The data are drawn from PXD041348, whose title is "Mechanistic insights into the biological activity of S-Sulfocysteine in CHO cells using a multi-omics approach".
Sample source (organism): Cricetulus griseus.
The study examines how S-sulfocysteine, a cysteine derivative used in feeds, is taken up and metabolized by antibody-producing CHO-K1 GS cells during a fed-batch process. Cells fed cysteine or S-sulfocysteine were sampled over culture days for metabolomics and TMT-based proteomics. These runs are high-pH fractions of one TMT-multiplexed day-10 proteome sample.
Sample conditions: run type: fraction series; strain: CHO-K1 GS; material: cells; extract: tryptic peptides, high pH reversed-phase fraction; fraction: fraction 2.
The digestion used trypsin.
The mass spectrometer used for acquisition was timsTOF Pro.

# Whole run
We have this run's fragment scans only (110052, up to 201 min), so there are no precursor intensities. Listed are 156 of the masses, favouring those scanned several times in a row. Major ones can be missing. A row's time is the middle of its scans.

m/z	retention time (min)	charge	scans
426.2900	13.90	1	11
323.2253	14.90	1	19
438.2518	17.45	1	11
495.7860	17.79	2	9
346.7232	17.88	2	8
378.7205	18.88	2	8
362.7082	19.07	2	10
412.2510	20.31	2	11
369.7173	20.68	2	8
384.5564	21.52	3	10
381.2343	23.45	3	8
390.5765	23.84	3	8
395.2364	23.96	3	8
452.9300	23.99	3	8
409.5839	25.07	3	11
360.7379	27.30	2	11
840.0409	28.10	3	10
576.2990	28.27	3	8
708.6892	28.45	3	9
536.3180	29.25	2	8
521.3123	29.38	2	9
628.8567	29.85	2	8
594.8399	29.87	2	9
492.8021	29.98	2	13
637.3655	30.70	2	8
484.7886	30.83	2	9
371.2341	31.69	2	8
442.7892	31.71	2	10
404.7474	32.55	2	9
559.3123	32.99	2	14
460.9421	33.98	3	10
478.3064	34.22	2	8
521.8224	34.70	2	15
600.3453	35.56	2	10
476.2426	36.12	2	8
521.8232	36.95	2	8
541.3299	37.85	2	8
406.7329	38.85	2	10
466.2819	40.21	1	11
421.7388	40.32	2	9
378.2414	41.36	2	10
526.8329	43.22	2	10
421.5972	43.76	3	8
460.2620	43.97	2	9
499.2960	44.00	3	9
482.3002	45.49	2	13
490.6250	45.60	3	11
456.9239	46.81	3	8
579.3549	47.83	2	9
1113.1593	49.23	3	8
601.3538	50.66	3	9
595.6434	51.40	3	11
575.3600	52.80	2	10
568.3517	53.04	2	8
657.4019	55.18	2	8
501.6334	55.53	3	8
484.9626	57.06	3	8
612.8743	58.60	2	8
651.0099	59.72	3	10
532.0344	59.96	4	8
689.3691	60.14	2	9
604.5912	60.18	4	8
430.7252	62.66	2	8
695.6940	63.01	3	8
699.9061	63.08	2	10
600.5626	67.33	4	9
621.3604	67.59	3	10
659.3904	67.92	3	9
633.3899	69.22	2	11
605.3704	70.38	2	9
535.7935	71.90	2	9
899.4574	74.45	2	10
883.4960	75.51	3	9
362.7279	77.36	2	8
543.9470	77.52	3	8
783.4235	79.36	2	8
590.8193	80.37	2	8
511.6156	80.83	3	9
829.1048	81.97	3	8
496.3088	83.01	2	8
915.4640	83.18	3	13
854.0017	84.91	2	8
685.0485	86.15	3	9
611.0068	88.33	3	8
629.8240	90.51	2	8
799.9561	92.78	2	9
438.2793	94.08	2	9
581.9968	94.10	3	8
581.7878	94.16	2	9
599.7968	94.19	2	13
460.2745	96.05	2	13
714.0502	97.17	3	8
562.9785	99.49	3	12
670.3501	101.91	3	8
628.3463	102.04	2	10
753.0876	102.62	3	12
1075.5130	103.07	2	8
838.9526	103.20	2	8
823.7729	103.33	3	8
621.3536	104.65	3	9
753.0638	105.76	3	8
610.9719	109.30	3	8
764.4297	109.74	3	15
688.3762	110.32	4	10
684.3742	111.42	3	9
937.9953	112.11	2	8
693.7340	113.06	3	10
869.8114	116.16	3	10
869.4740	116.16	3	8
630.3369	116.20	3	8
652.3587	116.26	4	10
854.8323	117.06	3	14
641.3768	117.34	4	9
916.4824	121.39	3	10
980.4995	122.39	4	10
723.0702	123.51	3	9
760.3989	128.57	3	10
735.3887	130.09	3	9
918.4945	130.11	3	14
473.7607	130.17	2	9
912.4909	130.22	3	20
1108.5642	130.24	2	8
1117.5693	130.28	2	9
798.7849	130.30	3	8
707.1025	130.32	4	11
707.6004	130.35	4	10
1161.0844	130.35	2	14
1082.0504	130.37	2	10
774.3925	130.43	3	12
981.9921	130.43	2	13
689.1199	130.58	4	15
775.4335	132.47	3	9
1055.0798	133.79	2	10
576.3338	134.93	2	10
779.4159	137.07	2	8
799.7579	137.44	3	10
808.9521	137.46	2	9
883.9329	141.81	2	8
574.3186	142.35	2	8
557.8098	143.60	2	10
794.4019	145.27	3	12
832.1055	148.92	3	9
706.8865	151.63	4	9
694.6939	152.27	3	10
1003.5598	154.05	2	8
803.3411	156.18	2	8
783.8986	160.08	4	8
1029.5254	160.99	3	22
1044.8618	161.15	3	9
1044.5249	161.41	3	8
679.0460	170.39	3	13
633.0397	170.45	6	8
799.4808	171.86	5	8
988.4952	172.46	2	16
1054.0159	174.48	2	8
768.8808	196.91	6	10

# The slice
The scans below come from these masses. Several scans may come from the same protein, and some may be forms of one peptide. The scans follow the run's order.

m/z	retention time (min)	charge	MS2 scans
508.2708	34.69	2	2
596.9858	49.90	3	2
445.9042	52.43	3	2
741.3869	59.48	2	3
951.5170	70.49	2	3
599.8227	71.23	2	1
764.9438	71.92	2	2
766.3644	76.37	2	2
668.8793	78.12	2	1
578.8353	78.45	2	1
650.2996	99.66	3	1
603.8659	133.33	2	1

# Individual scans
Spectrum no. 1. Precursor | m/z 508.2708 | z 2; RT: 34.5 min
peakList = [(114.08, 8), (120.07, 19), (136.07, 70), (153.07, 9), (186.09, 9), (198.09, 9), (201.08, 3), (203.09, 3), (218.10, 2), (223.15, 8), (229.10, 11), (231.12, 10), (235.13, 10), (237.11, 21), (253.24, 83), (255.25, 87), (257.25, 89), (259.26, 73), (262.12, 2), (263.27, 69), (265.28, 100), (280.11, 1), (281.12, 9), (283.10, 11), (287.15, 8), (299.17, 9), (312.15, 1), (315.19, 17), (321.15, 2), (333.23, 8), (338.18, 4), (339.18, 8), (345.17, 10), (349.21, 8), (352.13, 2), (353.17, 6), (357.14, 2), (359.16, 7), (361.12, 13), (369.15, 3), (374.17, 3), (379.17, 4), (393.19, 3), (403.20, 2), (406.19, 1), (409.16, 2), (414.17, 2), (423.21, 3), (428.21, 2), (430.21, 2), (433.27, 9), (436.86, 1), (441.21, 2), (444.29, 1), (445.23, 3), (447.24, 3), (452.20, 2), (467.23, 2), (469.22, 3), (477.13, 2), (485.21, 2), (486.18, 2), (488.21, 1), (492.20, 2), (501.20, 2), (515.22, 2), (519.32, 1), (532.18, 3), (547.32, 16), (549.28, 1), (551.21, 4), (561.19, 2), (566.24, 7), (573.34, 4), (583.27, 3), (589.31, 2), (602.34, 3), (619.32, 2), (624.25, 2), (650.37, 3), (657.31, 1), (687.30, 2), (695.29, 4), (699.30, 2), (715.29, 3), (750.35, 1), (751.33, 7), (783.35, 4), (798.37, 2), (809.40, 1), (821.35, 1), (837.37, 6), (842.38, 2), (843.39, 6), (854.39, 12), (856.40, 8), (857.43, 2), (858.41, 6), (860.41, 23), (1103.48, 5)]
Matched peaks: no ion series assigned
Best hit: not identified

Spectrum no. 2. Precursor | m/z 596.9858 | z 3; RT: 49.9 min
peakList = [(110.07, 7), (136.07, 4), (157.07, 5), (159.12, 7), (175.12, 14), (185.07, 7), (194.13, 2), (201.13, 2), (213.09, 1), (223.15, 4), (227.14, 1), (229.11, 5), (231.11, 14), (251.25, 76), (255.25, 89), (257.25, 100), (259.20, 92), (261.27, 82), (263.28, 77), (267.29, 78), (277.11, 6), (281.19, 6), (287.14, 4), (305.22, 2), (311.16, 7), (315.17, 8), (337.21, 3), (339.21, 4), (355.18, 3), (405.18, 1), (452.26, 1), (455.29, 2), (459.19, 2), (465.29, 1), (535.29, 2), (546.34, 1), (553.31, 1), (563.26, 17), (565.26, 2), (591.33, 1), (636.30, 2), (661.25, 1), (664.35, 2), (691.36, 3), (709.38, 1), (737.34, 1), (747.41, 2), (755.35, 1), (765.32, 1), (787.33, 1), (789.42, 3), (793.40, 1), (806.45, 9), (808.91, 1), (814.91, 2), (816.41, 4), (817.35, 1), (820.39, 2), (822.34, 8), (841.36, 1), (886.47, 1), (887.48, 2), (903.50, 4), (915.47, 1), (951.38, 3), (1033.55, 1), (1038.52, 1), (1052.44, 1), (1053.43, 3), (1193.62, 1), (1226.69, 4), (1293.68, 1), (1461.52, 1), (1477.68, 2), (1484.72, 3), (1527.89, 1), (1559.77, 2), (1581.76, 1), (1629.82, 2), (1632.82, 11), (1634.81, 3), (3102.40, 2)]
Matched peaks: 175.12 y1; 563.26 y4; 765.32 y6; 822.34 y7; 951.38 y8; 1052.44 y9; 1226.69 b6
Best hit: (+304.21)-K(+304.21)TEGSDLC(+57.02)DR (prob. 0.90)

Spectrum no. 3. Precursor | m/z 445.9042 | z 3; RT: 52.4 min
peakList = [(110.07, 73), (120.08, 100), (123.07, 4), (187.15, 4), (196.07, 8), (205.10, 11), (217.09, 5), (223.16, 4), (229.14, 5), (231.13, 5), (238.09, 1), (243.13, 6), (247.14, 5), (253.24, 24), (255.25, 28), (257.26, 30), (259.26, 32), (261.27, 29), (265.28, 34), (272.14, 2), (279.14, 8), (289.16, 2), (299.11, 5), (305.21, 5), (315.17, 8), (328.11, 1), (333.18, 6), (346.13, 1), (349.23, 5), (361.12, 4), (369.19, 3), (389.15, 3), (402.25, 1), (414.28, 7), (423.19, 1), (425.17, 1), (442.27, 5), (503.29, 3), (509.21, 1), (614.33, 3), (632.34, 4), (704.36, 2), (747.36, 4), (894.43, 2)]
Matched peaks: 110.07 immonium H; 120.08 immonium F; 272.14 y2-17; 289.16 y2; 305.21 cleaved tag; 402.25 y3; 414.28 a1; 442.27 b1; 503.29 y4; 614.33 y5-18; 632.34 y5; 704.36 b3; 747.36 y6; 894.43 y7
Best hit: (+304.21)-HFDETINR (prob. 0.99)

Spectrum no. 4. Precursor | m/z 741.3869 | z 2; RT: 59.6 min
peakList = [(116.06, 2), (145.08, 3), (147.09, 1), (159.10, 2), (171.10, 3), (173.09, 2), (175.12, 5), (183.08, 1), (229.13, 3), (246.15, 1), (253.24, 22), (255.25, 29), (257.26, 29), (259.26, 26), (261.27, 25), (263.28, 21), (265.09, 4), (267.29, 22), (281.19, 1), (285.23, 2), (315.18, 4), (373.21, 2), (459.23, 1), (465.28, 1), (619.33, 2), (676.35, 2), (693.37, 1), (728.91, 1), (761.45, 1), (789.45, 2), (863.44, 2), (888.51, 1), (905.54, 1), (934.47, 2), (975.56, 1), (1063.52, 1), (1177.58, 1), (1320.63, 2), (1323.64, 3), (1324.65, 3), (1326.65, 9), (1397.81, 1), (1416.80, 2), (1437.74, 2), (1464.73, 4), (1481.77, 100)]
Matched peaks: 175.12 y1; 229.13 y2-17; 246.15 y2; 459.23 y9-17^2; 619.33 b3; 676.35 b4; 761.45 a5; 789.45 b5; 863.44 y8; 888.51 b6; 934.47 y9; 975.56 b7; 1063.52 y10; 1481.77 prec
Best hit: (+304.21)-NEAGIVSC(+57.02)TAR (prob. 0.90)

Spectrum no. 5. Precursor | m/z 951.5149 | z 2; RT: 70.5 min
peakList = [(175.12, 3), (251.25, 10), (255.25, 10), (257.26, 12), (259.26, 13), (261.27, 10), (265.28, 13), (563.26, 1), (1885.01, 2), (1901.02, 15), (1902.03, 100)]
Matched peaks: 175.12 y1; 563.26 y4; 1902.03 prec
Best hit: (+304.21)-LK(+304.21)TEGSDLC(+57.02)DR (prob. 0.60)

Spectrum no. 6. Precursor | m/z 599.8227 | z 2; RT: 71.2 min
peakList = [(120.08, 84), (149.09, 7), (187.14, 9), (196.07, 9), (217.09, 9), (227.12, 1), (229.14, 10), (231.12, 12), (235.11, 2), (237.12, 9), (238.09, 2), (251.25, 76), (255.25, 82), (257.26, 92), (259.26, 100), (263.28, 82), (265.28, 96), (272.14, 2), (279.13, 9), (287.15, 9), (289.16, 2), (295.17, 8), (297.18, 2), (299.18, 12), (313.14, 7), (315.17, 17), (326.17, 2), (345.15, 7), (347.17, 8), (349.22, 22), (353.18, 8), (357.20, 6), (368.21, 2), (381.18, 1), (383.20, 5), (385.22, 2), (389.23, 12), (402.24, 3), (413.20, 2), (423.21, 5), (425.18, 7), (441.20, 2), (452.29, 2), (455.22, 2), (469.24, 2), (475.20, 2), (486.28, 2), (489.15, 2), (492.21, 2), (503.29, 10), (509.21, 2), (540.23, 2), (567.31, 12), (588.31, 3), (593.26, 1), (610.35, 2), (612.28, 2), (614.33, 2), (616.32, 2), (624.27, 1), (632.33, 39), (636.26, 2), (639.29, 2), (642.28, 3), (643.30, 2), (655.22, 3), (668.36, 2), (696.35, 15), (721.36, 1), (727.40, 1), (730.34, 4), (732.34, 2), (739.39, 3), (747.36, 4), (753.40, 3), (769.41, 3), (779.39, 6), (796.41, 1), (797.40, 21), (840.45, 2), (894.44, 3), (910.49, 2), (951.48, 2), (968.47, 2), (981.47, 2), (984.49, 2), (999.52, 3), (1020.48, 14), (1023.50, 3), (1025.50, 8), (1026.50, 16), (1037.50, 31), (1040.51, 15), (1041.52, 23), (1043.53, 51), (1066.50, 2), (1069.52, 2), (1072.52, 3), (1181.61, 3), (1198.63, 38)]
Against scan 3, the neutral mass is about 137.06 Da lighter. Recurring here: that scan's y2, y3, y4, y5 and y6. Shifted by that mass: that scan's b3 to 567.31 (b2 here).
Matched peaks: 120.08 immonium F; 272.14 y2-17; 289.16 y2; 385.22 y3-17; 402.24 y3; 452.29 b1; 503.29 y4; 567.31 b2; 614.33 y5-18; 632.33 y5; 668.36 a3; 696.35 b3; 730.34 y6-17; 747.36 y6; 779.39 b4-18; 797.40 b4; 910.49 b5; 1198.63 prec
Best hit: (+304.21)-FDETINR (prob. 0.50)

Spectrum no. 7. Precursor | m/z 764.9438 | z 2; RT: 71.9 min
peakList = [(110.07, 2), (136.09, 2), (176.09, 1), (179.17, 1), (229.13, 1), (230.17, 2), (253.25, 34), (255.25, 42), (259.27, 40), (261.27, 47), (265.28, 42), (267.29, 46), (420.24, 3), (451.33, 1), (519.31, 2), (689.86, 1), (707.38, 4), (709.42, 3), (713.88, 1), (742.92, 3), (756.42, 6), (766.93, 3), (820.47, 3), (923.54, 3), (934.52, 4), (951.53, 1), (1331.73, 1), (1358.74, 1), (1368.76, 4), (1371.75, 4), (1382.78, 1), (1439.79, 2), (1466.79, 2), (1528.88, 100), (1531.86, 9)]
Matched peaks: 420.24 b1; 519.31 b2; 707.38 b4; 709.42 y4; 820.47 b5; 923.54 y6; 934.52 b6; 1528.88 prec
Best hit: (+304.21)-DVSTLNSGK(+304.21) (prob. 0.90)

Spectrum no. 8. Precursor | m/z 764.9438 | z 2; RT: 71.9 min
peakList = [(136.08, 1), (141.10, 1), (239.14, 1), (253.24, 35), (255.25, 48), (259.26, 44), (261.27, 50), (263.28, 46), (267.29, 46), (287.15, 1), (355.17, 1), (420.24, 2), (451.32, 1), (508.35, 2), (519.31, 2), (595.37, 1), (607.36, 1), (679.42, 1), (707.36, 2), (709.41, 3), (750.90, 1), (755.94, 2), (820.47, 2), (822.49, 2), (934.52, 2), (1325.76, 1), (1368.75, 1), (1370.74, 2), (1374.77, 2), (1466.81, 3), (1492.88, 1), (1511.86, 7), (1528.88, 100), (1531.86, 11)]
Same precursor as scan 7 and at about the same time. The peaks in common include that scan's b1, b2, b5, b6 and y4.
Matched peaks: 420.24 b1; 451.32 y1; 508.35 y2; 519.31 b2; 595.37 y3; 709.41 y4; 755.94 prec-18^2; 820.47 b5; 822.49 y5; 934.52 b6; 1528.88 prec
Best hit: (+304.21)-DVSTLNSGK(+304.21) (prob. 0.90)

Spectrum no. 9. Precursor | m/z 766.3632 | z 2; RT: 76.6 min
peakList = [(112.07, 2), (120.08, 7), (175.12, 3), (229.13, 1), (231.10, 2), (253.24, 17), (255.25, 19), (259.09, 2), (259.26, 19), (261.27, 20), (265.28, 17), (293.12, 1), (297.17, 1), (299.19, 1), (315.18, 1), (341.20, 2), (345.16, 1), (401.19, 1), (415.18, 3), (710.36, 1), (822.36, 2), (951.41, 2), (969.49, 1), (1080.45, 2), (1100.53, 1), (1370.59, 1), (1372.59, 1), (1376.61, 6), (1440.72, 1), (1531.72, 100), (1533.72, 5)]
Matched peaks: 120.08 immonium F; 175.12 y1; 415.18 y3-17; 710.36 b3; 822.36 y7; 951.41 y8; 969.49 b6; 1080.45 y9; 1100.53 b7; 1531.72 prec
Best hit: (+304.21)-FEEASTMPC(+57.02)R (prob. 0.90)

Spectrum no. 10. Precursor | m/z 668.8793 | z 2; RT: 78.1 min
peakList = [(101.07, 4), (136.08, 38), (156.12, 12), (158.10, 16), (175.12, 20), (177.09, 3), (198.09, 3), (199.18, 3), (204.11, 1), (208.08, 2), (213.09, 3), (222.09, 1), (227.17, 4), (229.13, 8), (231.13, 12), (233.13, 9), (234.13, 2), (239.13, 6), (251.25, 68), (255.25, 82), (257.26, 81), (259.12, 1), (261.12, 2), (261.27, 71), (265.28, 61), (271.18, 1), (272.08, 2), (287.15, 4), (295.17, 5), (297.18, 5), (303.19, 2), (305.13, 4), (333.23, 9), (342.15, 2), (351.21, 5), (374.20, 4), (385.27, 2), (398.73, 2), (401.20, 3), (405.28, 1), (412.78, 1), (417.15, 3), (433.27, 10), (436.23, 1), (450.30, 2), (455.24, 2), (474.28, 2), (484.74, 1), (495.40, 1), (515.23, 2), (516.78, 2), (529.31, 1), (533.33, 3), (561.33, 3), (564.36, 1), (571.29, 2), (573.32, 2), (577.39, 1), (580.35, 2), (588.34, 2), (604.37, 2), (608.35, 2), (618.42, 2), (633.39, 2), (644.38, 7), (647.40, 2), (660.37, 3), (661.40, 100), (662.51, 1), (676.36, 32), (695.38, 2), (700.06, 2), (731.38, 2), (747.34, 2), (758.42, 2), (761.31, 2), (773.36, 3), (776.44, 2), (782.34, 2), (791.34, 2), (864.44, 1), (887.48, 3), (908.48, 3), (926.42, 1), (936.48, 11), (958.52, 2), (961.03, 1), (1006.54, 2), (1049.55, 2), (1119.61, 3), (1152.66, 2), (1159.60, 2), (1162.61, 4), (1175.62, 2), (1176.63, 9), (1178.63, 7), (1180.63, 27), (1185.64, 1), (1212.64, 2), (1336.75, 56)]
Matched peaks: 101.07 immonium Q; 136.08 immonium Y; 158.10 y1-17; 175.12 y1; 271.18 y2-17; 374.20 internal PYL; 405.28 a1; 433.27 b1; 561.33 b2; 644.38 y5-17; 660.37 prec-17^2; 661.40 y5; 676.36 b3; 758.42 y6-18; 776.44 y6; 908.48 a5; 936.48 b5; 1049.55 b6; 1336.75 prec
Best hit: (+304.21)-QQDPYLLR (prob. 0.99)

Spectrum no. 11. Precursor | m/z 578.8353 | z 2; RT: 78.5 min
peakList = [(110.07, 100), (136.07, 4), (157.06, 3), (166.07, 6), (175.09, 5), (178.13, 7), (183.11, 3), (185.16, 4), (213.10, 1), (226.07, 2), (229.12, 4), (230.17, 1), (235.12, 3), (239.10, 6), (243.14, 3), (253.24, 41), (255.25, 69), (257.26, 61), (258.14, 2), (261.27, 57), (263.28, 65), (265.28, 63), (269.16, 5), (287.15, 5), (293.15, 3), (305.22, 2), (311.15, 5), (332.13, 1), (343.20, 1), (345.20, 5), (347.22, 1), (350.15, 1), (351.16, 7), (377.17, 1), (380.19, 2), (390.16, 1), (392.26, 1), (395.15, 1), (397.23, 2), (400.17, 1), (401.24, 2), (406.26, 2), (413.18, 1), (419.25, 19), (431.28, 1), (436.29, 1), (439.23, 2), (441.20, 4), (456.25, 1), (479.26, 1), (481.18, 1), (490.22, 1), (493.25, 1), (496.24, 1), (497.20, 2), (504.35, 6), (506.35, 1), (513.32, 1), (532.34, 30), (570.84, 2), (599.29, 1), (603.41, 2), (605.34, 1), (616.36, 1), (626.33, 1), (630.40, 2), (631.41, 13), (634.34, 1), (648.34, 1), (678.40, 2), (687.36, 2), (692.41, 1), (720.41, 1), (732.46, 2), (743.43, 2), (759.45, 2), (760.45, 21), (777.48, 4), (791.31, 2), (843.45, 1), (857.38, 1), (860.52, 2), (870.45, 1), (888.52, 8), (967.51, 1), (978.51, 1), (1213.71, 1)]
Matched peaks: 110.07 immonium H; 269.16 y2; 380.19 y3-17; 419.25 b1; 504.35 a2; 532.34 b2; 603.41 a3; 631.41 b3; 720.41 y6-18; 732.46 a4; 743.43 b4-17; 760.45 b4; 860.52 a5; 888.52 b5
Best hit: (+304.21)-NLVEQHI (prob. 0.85)

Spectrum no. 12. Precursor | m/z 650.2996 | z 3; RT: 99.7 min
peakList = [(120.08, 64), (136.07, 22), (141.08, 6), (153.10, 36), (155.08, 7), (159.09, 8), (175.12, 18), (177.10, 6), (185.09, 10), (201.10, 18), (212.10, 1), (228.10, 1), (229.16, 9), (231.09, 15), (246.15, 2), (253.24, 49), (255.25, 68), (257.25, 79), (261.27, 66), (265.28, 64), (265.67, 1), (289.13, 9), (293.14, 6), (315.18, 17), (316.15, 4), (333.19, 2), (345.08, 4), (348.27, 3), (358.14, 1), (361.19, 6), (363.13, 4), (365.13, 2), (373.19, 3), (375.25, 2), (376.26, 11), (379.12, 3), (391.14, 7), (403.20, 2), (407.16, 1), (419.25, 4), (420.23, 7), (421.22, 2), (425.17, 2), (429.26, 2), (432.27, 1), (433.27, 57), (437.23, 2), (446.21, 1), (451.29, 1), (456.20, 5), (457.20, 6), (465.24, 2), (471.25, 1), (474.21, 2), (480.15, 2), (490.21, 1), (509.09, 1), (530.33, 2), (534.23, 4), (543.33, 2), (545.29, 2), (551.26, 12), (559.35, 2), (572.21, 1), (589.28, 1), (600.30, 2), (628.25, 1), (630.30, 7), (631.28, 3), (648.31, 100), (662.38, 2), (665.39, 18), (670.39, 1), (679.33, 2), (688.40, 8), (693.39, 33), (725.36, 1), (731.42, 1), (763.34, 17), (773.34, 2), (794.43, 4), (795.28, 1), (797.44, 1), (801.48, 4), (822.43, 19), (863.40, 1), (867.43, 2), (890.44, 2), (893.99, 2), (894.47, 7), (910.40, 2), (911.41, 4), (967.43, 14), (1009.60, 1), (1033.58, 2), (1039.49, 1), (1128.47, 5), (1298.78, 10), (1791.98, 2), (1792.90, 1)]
Matched peaks: 120.08 immonium F; 136.07 immonium Y; 175.12 y1; 315.18 y3-18; 316.15 y6-17^2; 333.19 y3; 365.13 internal C(+57.02)GF; 376.26 b1; 403.20 y4-17; 420.23 y4; 433.27 b2; 480.15 internal C(+57.02)GFD; 530.33 b3; 534.23 y5-17; 551.26 y5; 630.30 y6-18; 631.28 y6-17; 648.31 y6; 665.39 a4; 693.39 b4; 763.34 y7; 794.43 a5; 822.43 b5; 910.40 y8; 967.43 y9; 1039.49 b7
Best hit: (+304.21)-AGPYEC(+57.02)GFDPMSSAR (prob. 0.99)

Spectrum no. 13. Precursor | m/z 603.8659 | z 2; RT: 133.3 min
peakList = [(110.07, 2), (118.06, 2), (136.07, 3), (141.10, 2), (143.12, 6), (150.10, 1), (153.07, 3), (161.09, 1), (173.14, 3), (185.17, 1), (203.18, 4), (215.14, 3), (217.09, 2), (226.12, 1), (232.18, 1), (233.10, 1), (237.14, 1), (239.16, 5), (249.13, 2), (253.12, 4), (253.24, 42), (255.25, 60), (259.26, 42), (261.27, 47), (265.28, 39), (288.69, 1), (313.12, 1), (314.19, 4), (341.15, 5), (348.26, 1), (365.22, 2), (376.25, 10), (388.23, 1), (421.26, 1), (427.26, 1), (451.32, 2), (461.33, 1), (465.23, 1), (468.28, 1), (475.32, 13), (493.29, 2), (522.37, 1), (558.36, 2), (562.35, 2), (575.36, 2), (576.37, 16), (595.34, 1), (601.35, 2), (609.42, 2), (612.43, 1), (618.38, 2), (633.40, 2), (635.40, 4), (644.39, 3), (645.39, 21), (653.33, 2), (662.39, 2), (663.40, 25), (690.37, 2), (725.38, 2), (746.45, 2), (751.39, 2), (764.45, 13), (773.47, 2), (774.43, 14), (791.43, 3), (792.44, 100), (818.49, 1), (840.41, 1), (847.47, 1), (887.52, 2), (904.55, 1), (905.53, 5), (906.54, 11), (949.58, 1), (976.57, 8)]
Matched peaks: 348.26 a1; 376.25 b1; 475.32 b2; 558.36 b3-18; 576.37 b3; 635.40 a4; 645.39 b4-18; 663.40 b4; 764.45 a5; 774.43 b5-18; 792.44 b5; 887.52 b6-18; 905.53 b6
Best hit: (+304.21)-AVTSEIAVL (prob. 0.99)

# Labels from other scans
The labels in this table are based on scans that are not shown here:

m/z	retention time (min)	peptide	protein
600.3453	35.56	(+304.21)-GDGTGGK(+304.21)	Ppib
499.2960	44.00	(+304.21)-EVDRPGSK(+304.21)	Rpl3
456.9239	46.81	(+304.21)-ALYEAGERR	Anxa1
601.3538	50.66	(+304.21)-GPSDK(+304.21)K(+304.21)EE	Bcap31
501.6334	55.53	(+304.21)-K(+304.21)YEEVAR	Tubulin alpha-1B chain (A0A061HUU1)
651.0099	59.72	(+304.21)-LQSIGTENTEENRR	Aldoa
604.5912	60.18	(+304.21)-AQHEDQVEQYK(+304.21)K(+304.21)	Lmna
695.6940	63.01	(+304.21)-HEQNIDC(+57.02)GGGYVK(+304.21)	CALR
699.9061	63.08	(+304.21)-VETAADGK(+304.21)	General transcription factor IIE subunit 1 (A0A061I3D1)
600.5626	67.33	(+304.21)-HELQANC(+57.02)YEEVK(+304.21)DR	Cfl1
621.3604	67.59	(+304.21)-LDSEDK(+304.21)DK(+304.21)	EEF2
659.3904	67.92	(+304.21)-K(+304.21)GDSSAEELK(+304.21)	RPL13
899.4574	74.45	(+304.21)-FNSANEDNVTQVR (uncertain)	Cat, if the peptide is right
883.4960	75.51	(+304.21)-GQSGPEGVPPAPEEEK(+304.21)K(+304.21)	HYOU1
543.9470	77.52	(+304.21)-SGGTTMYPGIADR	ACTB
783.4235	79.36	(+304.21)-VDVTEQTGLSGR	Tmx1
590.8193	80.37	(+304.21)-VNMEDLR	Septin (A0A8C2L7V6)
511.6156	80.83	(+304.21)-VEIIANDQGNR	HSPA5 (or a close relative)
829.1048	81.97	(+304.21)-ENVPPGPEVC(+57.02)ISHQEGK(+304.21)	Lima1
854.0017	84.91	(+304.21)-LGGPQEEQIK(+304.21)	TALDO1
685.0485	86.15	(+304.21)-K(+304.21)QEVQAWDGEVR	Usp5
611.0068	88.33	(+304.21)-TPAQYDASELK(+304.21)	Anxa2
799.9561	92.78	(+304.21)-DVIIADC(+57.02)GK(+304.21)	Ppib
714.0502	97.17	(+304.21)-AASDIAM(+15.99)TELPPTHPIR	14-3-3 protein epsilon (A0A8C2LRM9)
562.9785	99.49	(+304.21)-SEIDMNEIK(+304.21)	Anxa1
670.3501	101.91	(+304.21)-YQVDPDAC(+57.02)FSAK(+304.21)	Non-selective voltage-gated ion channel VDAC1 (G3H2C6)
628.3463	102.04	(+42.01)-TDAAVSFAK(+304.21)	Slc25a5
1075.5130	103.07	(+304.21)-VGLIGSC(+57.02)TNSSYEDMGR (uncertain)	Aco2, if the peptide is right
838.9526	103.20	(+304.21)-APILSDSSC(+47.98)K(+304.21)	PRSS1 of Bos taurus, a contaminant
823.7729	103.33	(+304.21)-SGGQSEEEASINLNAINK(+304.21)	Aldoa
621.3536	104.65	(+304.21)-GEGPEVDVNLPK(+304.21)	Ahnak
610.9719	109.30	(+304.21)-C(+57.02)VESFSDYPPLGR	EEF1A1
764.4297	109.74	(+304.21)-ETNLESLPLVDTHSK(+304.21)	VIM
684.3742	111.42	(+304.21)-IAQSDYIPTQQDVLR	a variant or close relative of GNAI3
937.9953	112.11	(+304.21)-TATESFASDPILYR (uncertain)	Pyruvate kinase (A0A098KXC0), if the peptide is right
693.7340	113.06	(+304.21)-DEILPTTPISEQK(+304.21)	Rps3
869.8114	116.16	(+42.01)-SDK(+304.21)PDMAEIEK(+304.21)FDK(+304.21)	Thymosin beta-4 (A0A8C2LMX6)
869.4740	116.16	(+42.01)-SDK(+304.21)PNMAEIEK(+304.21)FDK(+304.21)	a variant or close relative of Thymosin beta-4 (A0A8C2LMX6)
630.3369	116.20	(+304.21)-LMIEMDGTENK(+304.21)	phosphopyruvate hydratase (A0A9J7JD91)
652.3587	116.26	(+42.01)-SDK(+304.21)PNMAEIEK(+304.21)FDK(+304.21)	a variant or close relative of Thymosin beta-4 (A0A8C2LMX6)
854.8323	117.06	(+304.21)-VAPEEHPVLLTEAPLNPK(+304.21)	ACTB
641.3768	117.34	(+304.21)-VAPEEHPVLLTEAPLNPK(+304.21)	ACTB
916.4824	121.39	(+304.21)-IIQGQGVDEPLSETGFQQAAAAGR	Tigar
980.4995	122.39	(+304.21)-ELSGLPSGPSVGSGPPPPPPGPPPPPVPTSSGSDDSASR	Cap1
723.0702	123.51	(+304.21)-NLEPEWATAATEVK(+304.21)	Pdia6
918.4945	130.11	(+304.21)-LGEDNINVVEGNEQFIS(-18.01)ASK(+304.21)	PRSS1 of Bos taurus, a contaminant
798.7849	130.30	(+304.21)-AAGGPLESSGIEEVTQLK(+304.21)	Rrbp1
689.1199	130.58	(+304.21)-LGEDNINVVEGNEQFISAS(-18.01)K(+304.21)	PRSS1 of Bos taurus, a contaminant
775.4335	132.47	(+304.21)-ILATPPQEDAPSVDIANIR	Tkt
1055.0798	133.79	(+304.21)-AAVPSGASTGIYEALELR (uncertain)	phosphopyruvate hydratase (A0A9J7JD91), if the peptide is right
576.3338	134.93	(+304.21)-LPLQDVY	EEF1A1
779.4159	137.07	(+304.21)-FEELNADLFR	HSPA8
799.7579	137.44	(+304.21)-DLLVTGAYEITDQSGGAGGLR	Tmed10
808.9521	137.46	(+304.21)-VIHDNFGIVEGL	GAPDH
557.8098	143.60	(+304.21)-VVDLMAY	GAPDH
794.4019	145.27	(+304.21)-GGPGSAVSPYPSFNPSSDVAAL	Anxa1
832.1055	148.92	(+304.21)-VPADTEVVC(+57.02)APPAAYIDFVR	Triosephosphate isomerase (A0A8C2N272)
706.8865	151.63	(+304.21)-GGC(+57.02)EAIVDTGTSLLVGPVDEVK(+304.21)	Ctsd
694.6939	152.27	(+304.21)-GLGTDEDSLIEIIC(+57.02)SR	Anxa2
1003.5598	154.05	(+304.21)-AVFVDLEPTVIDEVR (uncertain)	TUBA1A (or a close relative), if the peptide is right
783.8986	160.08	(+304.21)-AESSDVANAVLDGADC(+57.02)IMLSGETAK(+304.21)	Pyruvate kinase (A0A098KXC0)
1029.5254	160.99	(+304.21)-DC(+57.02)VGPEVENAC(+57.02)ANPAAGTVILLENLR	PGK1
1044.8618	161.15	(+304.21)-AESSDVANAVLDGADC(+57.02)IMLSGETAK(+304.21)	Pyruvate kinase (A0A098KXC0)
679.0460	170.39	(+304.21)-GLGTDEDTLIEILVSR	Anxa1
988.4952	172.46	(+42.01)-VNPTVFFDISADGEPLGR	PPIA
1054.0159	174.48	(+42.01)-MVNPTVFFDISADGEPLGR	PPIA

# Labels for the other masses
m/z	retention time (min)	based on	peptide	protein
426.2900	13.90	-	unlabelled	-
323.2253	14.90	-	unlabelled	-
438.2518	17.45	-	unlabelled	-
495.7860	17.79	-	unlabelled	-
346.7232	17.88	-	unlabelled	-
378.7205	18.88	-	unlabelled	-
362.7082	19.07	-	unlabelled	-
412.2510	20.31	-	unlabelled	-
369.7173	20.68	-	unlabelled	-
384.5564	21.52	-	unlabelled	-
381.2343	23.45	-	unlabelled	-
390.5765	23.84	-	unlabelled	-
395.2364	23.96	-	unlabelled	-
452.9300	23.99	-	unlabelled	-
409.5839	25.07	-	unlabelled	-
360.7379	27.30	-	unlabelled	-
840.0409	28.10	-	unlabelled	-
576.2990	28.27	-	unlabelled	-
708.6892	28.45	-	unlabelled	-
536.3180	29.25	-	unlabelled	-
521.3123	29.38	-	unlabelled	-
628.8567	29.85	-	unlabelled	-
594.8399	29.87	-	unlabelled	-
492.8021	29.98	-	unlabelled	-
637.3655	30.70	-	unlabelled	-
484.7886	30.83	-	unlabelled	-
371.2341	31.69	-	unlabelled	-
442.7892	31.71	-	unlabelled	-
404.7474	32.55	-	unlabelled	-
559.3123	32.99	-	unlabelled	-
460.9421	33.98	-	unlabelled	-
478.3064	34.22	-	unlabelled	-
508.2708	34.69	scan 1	unlabelled	-
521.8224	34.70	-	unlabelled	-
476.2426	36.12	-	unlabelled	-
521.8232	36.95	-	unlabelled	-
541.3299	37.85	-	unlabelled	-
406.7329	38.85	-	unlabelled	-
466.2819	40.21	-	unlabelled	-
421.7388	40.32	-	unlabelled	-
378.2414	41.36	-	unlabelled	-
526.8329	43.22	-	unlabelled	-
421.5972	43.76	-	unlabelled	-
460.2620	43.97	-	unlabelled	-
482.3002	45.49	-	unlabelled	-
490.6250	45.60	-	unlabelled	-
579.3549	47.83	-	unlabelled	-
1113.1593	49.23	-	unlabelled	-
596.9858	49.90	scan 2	(+304.21)-K(+304.21)TEGSDLC(+57.02)DR	Rpn1
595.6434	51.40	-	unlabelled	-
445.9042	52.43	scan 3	(+304.21)-HFDETINR	Rpn1
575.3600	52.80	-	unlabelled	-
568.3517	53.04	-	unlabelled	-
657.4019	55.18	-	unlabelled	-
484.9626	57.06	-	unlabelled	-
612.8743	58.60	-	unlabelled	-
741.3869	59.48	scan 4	(+304.21)-NEAGIVSC(+57.02)TAR	Palladin (A0A8C2QF18)
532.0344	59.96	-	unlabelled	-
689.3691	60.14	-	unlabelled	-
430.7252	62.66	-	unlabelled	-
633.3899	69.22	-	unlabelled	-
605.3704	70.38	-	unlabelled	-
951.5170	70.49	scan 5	(+304.21)-LK(+304.21)TEGSDLC(+57.02)DR (uncertain)	Rpn1, if the peptide is right
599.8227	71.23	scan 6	(+304.21)-FDETINR (uncertain)	Rpn1, if the peptide is right
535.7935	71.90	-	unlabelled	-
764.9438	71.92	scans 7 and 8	(+304.21)-DVSTLNSGK(+304.21)	Rpn1
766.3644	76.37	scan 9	(+304.21)-FEEASTMPC(+57.02)R	Tbl2
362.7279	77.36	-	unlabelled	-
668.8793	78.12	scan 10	(+304.21)-QQDPYLLR	Tbl2
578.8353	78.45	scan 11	(+304.21)-NLVEQHI	Rpn1
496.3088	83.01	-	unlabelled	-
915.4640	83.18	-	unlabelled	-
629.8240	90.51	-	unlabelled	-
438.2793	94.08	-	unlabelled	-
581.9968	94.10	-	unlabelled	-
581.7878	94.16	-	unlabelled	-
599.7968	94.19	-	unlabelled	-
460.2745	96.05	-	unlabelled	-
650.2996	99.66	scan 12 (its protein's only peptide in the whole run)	(+304.21)-AGPYEC(+57.02)GFDPMSSAR	NADH3 (rests on one peptide)
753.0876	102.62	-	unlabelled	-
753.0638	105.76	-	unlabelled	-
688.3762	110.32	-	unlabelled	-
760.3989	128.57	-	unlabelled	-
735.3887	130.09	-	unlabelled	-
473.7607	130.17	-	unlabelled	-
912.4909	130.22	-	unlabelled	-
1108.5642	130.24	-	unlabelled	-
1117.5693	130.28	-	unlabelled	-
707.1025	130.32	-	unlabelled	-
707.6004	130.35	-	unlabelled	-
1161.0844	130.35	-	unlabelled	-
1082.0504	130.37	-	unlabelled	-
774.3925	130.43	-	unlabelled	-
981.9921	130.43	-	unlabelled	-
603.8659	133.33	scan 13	(+304.21)-AVTSEIAVL	Rpn1
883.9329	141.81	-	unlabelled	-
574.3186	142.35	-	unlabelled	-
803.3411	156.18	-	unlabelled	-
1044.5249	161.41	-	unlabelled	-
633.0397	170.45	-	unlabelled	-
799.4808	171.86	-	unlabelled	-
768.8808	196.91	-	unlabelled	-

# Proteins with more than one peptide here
- Scans 2, 3, 7, 8, 11 and 13: 5 peptides of Dolichyl-diphosphooligosaccharide--protein glycosyltransferase subunit 1 (Rpn1, G3HID0). These scans cover residues 417-423, 497-504, 510-518, 527-535 and 540-549 of its 609 residues. Scans 5 and 6 may belong here too.
- Scans 9 and 10: 2 peptides of Transducin beta-like protein 2 (Tbl2, A0A3L7HMJ0). These scans cover residues 312-319 and 323-332 of its 443 residues.